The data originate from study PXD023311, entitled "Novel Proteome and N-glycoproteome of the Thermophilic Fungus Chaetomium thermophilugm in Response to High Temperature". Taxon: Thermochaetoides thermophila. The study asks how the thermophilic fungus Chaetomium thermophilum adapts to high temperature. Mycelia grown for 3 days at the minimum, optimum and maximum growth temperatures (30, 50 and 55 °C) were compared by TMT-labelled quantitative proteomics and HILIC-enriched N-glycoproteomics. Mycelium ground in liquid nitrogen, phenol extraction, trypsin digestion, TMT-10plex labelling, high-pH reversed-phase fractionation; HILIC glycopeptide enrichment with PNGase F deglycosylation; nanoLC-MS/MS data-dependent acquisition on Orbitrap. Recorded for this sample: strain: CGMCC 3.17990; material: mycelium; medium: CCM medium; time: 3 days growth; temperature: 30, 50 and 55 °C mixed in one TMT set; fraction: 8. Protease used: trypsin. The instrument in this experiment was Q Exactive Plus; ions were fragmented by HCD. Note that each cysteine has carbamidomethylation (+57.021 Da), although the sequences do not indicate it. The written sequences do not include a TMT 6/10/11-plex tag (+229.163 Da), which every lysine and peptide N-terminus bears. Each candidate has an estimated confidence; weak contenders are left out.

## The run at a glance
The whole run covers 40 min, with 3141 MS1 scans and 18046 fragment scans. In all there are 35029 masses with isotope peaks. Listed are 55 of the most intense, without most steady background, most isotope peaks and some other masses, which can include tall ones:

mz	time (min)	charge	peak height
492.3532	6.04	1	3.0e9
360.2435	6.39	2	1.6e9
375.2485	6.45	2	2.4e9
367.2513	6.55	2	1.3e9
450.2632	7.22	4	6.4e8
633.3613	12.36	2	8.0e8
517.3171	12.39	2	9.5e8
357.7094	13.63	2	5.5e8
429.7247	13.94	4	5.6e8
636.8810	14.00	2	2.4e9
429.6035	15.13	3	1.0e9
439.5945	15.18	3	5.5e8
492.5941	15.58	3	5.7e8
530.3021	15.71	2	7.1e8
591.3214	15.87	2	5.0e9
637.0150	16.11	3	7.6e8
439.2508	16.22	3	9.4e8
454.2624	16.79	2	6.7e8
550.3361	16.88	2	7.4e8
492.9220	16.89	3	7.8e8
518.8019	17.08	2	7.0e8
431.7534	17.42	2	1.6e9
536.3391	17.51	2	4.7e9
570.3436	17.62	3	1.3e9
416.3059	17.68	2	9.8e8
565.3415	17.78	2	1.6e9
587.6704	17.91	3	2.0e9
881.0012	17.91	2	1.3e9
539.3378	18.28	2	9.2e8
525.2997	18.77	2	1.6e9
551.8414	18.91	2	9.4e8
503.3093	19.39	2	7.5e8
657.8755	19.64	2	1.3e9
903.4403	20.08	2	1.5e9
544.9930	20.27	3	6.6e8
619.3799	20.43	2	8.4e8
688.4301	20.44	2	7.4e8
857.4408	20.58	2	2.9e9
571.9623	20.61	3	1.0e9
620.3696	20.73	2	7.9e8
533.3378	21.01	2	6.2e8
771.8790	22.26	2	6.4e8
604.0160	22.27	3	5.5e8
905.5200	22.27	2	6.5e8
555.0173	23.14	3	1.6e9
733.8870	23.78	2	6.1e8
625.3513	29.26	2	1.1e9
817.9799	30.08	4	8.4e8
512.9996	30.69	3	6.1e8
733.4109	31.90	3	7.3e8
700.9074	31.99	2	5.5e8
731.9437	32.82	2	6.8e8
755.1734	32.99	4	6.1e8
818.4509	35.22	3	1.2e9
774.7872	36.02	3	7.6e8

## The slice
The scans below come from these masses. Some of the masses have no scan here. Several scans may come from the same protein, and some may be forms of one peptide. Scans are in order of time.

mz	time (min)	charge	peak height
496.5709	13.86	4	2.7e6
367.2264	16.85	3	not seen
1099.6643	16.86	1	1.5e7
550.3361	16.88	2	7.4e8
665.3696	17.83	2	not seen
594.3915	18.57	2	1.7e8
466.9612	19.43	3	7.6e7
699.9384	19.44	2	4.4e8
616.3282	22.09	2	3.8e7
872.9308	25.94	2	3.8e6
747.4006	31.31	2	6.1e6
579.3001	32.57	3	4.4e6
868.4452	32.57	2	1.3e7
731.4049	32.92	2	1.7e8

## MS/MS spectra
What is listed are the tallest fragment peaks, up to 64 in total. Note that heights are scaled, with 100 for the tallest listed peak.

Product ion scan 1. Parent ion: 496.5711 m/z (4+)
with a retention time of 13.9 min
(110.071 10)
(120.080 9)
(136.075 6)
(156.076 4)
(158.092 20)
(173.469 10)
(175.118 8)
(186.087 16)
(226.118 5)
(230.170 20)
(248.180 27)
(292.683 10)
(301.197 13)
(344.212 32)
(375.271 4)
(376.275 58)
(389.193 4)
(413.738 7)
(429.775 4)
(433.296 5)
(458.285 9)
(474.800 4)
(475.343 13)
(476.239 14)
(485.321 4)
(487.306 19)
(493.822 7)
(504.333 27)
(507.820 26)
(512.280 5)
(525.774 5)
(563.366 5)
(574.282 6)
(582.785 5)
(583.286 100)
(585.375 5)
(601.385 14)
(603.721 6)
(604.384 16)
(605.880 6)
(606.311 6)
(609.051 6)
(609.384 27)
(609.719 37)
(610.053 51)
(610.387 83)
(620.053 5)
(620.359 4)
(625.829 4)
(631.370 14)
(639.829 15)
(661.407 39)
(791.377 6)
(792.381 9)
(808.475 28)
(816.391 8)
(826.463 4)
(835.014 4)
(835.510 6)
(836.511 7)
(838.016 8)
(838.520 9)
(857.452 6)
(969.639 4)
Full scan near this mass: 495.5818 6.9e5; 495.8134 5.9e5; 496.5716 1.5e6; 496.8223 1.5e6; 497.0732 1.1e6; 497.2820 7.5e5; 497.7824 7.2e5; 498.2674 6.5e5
Peptide: AKAEGVPVQLKR 30%
Assigned peaks: 507.820 b6++ | 230.170 cleaved tag | 158.092 y1-NH3 | 458.285 b5++ | 175.118 y1 | 603.721 b11+++ | 605.880 b8++ | 563.366 y8++ | 969.639 y6 | 485.321 y6++ | 429.775 b4++

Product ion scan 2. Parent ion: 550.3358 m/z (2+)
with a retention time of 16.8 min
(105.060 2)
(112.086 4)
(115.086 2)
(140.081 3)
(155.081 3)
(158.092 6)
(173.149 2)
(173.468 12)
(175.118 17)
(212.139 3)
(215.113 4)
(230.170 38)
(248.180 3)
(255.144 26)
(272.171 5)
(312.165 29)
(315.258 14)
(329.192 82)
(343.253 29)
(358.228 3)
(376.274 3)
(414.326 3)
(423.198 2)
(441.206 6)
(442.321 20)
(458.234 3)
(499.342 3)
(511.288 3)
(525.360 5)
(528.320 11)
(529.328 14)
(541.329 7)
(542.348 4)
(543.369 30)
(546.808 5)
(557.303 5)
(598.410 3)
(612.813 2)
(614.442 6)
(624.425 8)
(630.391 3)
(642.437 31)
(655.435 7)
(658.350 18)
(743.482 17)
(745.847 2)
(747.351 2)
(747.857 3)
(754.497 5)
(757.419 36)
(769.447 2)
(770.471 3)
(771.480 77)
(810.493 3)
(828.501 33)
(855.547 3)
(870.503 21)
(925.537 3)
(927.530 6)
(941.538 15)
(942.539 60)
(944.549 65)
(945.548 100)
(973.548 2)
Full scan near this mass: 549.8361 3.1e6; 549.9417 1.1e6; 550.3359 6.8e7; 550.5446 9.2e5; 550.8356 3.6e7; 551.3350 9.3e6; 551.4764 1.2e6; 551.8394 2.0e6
Peptide: LVTVEGPR 99%
Assigned peaks: 329.192 y3 | 771.480 b5 | 230.170 cleaved tag | 757.419 y7 | 828.501 b6 | 642.437 b4 | 543.369 b3 | 343.253 b1 | 312.165 y3-NH3 | 255.144 y2-NH3 | 442.321 b2 | 658.350 y6 | 175.118 y1 | 743.482 a5 | 315.258 a1 | 624.425 b4-H2O | 541.329 p-H2O++ | 441.206 y4-NH3 | 614.442 a4 | 158.092 y1-NH3 | 557.303 y5 | 525.360 b3-H2O | 272.171 y2 | 112.086 immonium R-NH3 | 810.493 b6-H2O | 458.234 y4 | 414.326 a2 | 155.081 int GP
Probably co-isolated: QIAIVTAR (2+, m/z 550.85): 542.348 b3 | 630.391 y6 | 655.435 b4 | 754.497 b5 | 855.547 b6

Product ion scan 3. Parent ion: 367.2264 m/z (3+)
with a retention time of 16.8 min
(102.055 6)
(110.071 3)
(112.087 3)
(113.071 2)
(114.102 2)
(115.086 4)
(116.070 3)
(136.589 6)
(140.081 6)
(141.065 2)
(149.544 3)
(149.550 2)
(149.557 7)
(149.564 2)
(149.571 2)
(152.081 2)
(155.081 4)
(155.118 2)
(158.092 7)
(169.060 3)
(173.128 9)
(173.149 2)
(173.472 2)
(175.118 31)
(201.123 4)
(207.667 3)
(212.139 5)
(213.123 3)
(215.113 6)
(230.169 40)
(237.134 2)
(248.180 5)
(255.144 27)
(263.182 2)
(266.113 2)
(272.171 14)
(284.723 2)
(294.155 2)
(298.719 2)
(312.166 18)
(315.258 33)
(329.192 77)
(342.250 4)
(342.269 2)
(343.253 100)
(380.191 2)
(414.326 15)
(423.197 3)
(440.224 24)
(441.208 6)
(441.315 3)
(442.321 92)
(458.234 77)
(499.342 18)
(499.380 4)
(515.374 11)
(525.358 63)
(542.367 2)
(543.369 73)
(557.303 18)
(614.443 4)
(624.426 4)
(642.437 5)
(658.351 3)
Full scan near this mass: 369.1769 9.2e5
Same neutral mass as scan 2, in a different charge state and at about the same time. Shared peaks include scan 2's b3, b4, y1, y2, y3, y4, y5 and y6.
Peptide: LVTVEGPR 99%
Assigned peaks: 343.253 b1 | 442.321 b2 | 458.234 y4 | 329.192 y3 | 543.369 b3 | 525.358 b3-H2O | 230.169 cleaved tag | 315.258 a1 | 175.118 y1 | 255.144 y2-NH3 | 440.224 y4-H2O | 557.303 y5 | 312.166 y3-NH3 | 414.326 a2 | 272.171 y2 | 515.374 a3 | 173.128 int VT-CO | 158.092 y1-NH3 | 136.589 y2++ | 441.208 y4-NH3 | 102.055 immonium E | 642.437 b4 | 155.081 int GP | 624.426 b4-H2O | 614.443 a4 | 201.123 int VT | 112.087 immonium R-NH3 | 658.351 y6

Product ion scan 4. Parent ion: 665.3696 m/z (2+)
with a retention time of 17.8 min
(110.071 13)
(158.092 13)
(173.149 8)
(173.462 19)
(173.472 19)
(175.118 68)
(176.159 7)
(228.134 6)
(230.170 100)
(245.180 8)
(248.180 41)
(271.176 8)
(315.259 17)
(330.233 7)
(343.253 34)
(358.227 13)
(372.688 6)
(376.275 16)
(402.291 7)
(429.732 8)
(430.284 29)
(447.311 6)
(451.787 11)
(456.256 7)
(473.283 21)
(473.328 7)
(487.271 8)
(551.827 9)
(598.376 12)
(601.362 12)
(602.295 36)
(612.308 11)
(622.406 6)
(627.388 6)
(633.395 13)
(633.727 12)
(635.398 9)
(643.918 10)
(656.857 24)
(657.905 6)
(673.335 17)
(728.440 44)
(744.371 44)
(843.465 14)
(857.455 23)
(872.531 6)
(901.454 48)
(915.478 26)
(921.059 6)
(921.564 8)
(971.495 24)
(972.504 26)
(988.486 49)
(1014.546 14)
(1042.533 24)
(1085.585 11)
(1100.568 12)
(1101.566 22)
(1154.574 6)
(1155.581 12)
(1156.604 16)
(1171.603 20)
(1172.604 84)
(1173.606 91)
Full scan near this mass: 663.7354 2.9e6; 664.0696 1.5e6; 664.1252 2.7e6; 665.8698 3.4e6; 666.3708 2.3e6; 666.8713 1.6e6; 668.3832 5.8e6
Peptide: QEDAALNALR 99%
Assigned peaks: 230.170 cleaved tag | 175.118 y1 | 728.440 y7 | 744.371 b5 | 602.295 b3 | 972.504 y9 | 656.857 p-NH3++ | 1042.533 b8 | 971.495 b7 | 857.455 b6 | 473.283 y4 | 673.335 b4 | 843.465 y8 | 158.092 y1-NH3 | 358.227 b1 | 487.271 b2 | 271.176 y2-NH3 | 330.233 a1 | 456.256 y4-NH3

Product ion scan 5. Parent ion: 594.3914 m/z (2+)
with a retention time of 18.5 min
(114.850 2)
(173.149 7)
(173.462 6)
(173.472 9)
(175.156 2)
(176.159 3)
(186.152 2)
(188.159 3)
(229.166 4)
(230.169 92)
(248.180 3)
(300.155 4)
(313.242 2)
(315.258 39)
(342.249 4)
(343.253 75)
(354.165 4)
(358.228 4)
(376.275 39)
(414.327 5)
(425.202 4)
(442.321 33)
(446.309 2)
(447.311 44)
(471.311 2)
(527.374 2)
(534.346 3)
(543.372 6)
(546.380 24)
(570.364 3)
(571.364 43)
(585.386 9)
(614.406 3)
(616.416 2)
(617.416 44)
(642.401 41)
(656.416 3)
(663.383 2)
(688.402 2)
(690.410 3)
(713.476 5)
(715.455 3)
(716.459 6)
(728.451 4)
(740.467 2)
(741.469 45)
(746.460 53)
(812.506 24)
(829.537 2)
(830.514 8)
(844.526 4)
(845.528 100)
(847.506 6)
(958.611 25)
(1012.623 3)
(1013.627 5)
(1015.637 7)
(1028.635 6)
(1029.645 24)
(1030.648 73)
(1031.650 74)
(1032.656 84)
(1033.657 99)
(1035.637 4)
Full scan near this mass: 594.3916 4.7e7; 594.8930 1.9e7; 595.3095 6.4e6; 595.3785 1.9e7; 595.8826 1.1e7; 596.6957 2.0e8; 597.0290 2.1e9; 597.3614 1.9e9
Peptide: IVEAVAK 99%
Assigned peaks: 845.528 y6 | 230.169 cleaved tag | 343.253 b1 | 746.460 y5 | 741.469 b5 | 447.311 y2 | 617.416 y4 | 571.364 b3 | 642.401 b4 | 315.258 a1 | 376.275 y1 | 442.321 b2 | 812.506 b6 | 546.380 y3 | 585.386 p-H2O++ | 543.372 a3 | 414.327 a2 | 713.476 a5 | 728.451 y5-H2O | 300.155 int VEA | 614.406 a4
Probably co-isolated: LAIEASK (2+, m/z 595.38): 527.374 b3 | 534.346 y3 | 656.416 b4 | 663.383 y4 | 847.506 y6

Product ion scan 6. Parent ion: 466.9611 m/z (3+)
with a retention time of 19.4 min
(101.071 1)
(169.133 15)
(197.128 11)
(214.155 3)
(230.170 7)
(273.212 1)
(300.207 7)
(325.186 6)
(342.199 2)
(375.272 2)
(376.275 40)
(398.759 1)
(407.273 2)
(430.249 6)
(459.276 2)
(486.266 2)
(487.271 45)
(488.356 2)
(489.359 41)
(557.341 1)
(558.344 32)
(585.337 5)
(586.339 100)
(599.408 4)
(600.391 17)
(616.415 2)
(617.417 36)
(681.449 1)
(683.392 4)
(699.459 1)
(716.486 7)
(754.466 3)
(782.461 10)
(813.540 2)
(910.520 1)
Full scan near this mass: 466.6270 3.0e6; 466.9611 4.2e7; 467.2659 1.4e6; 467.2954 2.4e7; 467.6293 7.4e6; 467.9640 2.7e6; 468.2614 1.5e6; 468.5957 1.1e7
Peptide: AEGVPVQLK 99%
Assigned peaks: 586.339 b4 | 487.271 b3 | 489.359 y2 | 376.275 y1 | 617.417 y3 | 558.344 a4 | 600.391 y3-NH3 | 169.133 int VP-CO | 197.128 int VP | 782.461 b6 | 230.170 cleaved tag | 716.486 y4 | 430.249 b2 | 325.186 int PVQ | 599.408 y3-H2O | 683.392 b5 | 754.466 a6 | 459.276 a3 | 813.540 y5 | 407.273 y5++ | 910.520 b7 | 101.071 immonium Q | 273.212 a1 | 398.759 y5-NH3++ | 699.459 y4-NH3

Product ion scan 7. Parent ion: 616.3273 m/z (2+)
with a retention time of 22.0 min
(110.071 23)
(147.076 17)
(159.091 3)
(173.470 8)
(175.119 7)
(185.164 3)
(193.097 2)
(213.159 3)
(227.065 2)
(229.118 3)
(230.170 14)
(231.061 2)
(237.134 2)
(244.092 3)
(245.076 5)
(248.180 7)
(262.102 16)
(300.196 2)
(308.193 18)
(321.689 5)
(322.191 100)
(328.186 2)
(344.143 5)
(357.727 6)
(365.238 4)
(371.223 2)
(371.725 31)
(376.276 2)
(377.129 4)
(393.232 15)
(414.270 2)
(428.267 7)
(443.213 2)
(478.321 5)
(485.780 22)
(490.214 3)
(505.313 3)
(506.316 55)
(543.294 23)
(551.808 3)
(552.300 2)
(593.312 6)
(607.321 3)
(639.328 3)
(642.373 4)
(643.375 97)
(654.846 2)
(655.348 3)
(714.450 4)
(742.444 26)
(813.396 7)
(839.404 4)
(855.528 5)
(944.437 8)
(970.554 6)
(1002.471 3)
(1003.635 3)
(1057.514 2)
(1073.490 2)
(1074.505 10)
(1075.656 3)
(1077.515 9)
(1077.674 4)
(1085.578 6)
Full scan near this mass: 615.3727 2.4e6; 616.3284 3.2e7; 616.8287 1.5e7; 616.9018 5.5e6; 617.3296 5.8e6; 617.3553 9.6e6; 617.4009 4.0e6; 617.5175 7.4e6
Peptide: YLHVLDDQ 99%
Assigned peaks: 643.375 b3 | 506.316 b2 | 371.725 b4++ | 742.444 b4 | 543.294 b7++ | 110.071 immonium H | 485.780 b6++ | 147.076 y1 | 262.102 y2 | 393.232 b1 | 230.170 cleaved tag | 428.267 b5++ | 1085.578 b7 | 970.554 b6 | 855.528 b5 | 478.321 a2 | 344.143 int LDD | 245.076 y2-NH3 | 714.450 a4 | 365.238 a1 | 377.129 y3 | 490.214 y4 | 185.164 int VL-CO | 229.118 int LD | 607.321 p-H2O++ | 213.159 int VL | 244.092 y2-H2O | 328.186 int VLD | 237.134 int HV | 231.061 int DD | 443.213 int VLDD

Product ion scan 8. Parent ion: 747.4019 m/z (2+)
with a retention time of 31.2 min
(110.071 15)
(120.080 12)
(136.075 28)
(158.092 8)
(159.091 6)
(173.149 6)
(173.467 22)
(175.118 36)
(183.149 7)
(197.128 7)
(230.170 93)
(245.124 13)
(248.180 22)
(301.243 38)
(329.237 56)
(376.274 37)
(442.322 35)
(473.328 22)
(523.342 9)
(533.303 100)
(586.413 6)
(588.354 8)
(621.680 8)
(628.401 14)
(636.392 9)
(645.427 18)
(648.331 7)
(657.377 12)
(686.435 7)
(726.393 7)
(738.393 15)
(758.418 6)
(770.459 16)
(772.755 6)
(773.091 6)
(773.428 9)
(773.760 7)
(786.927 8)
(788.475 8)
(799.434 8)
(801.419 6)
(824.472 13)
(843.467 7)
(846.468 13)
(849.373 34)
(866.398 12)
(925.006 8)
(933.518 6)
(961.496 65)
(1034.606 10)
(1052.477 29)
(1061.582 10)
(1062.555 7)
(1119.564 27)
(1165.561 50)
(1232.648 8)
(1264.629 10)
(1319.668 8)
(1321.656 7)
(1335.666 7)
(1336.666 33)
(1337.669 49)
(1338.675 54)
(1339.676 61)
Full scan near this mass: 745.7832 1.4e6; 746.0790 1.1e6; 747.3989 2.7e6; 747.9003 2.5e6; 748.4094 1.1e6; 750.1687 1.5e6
Peptide: VLWW(diox)DTGLSR 90%
Assigned peaks: 533.303 y5 | 230.170 cleaved tag | 961.496 b5 | 329.237 b1 | 1165.561 y9 | 301.243 a1 | 175.118 y1 | 442.322 b2 | 849.373 y7-NH3 | 1052.477 y8 | 1119.564 b7 | 738.393 p-H2O++ | 628.401 b3 | 245.124 y2-NH3 | 846.468 b4 | 866.398 y7 | 158.092 y1-NH3 | 1232.648 b8 | 1319.668 b9 | 648.331 y6 | 159.091 immonium W

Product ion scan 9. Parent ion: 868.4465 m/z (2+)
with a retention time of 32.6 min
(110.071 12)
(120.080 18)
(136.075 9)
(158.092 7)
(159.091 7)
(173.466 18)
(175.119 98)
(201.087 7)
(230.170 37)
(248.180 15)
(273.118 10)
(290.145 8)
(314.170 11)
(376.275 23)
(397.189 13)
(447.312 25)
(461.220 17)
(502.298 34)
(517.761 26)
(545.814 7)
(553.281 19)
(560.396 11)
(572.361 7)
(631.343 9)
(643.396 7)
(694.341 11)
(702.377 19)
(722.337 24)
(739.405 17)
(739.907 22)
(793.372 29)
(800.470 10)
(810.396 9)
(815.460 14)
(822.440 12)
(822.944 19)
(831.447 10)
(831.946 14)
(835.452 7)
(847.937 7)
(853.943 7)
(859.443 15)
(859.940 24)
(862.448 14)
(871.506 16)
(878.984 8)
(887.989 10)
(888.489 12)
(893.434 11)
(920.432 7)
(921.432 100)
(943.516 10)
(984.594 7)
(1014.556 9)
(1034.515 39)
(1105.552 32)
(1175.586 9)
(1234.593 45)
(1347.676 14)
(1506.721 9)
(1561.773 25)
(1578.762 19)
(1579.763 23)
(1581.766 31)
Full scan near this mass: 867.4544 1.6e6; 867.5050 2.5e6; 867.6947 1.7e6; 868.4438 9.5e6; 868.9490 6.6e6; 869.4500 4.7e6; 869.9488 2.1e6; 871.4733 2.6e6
Peptide: Q(-nh3)YSMAQIAELVDR 70%
Assigned peaks: 921.432 b6 | 175.119 y1 | 1234.593 b9 | 1034.515 b7 | 230.170 cleaved tag | 502.298 y4 | 1105.552 b8 | 793.372 b5 | 1561.773 b12 | 859.940 p-NH3++ | 722.337 b4 | 702.377 y6 | 859.443 p-H2O++ | 1347.676 b10 | 815.460 y7 | 893.434 a6 | 694.341 a4 | 314.170 int IAE | 273.118 y2-NH3 | 943.516 y8 | 1014.556 y9 | 631.343 y5 | 136.075 immonium Y | 290.145 y2 | 201.087 int AE | 158.092 y1-NH3

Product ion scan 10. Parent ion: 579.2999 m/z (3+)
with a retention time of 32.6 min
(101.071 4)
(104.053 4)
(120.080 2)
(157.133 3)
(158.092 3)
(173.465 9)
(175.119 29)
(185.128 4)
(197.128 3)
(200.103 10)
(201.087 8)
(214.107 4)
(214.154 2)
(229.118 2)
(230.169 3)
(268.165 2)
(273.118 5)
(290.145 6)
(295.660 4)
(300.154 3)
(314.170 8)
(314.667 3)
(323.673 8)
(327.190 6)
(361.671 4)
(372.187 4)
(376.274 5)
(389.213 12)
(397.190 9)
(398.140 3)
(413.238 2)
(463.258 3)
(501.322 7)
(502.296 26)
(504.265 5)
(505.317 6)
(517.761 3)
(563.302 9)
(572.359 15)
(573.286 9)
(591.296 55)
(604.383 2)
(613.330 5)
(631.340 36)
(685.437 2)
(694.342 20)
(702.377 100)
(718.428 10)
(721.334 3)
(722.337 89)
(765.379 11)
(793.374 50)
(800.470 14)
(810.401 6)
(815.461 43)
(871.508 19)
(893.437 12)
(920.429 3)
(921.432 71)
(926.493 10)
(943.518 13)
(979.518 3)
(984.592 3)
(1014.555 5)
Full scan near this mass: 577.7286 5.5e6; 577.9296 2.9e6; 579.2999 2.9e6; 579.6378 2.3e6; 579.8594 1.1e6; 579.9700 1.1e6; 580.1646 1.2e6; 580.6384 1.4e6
Peptide: Q(-nh3)YSMAQIAELVDR 75%
Assigned peaks: 702.377 y6 | 722.337 b4 | 921.432 b6 | 591.296 b3 | 793.374 b5 | 815.461 y7 | 631.340 y5 | 175.119 y1 | 502.296 y4 | 694.342 a4 | 943.518 y8 | 893.437 a6 | 389.213 y3 | 765.379 a5 | 200.103 int AQ | 926.493 y8-NH3 | 563.302 a3 | 314.170 int IAE | 201.087 int AE | 290.145 y2 | 504.265 b2 | 613.330 y5-H2O | 1014.555 y9 | 273.118 y2-NH3 | 101.071 immonium Q | 104.053 immonium M | 185.128 int IA | 372.187 y3-NH3 | 230.169 cleaved tag | 463.258 y8-H2O++ | 158.092 y1-NH3 | 157.133 int IA-CO | 413.238 int AELV

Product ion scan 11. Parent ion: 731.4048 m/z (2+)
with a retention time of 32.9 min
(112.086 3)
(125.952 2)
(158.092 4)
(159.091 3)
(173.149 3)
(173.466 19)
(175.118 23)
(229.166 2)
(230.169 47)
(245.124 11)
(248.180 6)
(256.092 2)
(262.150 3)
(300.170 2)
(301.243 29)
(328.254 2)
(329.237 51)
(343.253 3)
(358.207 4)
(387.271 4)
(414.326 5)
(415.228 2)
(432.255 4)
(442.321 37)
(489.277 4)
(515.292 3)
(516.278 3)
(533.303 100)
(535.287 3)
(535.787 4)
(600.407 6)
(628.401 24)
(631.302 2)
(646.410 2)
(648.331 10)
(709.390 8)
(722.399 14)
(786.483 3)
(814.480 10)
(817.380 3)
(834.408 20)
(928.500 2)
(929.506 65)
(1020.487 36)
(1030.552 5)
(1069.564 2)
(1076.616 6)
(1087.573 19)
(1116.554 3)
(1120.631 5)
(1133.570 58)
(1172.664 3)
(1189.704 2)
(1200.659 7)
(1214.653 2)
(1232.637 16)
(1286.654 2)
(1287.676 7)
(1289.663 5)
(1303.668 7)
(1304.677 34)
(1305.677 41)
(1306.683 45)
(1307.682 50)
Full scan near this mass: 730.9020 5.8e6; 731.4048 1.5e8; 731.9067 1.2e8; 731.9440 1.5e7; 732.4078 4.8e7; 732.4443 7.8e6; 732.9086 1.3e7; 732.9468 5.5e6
Against scan 8, this peptide measures about 31.99 Da lighter. The peaks in common include that scan's b1, b2, b3, y1, y5 and y6. Moved by the same mass: scan 8's b4 to 814.480, b5 to 929.506, b7 to 1087.573, b8 to 1200.659, y7 to 834.408.
Peptide: VLWWDTGLSR 99%
Assigned peaks: 533.303 y5 | 929.506 b5 | 1133.570 y9 | 329.237 b1 | 230.169 cleaved tag | 442.321 b2 | 1020.487 y8 | 301.243 a1 | 628.401 b3 | 175.118 y1 | 834.408 y7 | 1087.573 b7 | 722.399 p-H2O++ | 245.124 y2-NH3 | 814.480 b4 | 648.331 y6 | 1200.659 b8 | 600.407 a3 | 1030.552 b6 | 414.326 a2 | 158.092 y1-NH3 | 432.255 y4 | 358.207 y3-NH3 | 159.091 immonium W | 515.292 y5-H2O | 516.278 y5-NH3 | 817.380 y7-NH3 | 262.150 y2 | 112.086 immonium R-NH3 | 786.483 a4 | 1172.664 a8 | 1116.554 y9-NH3 | 415.228 y4-NH3 | 631.302 y6-NH3 | 1069.564 b7-H2O | 300.170 int LW
Probably co-isolated: LFGVTTLDIVR (2+, m/z 731.94): 387.271 y3 | 646.410 b4 | 1076.616 b8 | 1120.631 y10 | 1189.704 b9

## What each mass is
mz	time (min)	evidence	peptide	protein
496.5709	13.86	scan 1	AKAEGVPVQLKR (only a guess)	60S ribosomal protein l21-like protein (G0S0Z3), if the peptide is right
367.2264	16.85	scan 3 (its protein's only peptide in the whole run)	LVTVEGPR	60S ribosomal protein l9-like protein (G0S0E5) (rests on one peptide)
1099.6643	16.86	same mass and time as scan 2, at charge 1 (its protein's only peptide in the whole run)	LVTVEGPR	60S ribosomal protein l9-like protein (G0S0E5) (rests on one peptide)
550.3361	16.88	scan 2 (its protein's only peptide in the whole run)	LVTVEGPR	60S ribosomal protein l9-like protein (G0S0E5) (rests on one peptide)
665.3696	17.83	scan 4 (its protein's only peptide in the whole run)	QEDAALNALR	F-box domain-containing protein (G0S361) (rests on one peptide)
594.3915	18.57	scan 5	IVEAVAK	NADH dehydrogenase (Ubiquinone)-like protein (G0SB35)
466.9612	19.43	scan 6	AEGVPVQLK	60S ribosomal protein l21-like protein (G0S0Z3)
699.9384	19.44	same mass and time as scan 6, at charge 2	AEGVPVQLK	60S ribosomal protein l21-like protein (G0S0Z3)
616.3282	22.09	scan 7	YLHVLDDQ	NADH dehydrogenase (Ubiquinone)-like protein (G0SB35)
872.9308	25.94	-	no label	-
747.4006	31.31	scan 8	VLWW(diox)DTGLSR	NADH dehydrogenase (Ubiquinone)-like protein (G0SB35)
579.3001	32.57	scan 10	Q(-nh3)YSMAQIAELVDR (uncertain)	NADH dehydrogenase (Ubiquinone)-like protein (G0SB35), if the peptide is right
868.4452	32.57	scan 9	Q(-nh3)YSMAQIAELVDR (uncertain)	NADH dehydrogenase (Ubiquinone)-like protein (G0SB35), if the peptide is right
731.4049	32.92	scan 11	VLWWDTGLSR	NADH dehydrogenase (Ubiquinone)-like protein (G0SB35)

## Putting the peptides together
- Scans 5, 7, 8 and 11: 3 peptides of NADH dehydrogenase (Ubiquinone)-like protein (CTHT_0048740, G0SB35, Chaetomium thermophilum). These scans cover residues 140-146, 290-299 and 361-368 of its 368 residues. Scans 9 and 10 may belong here too.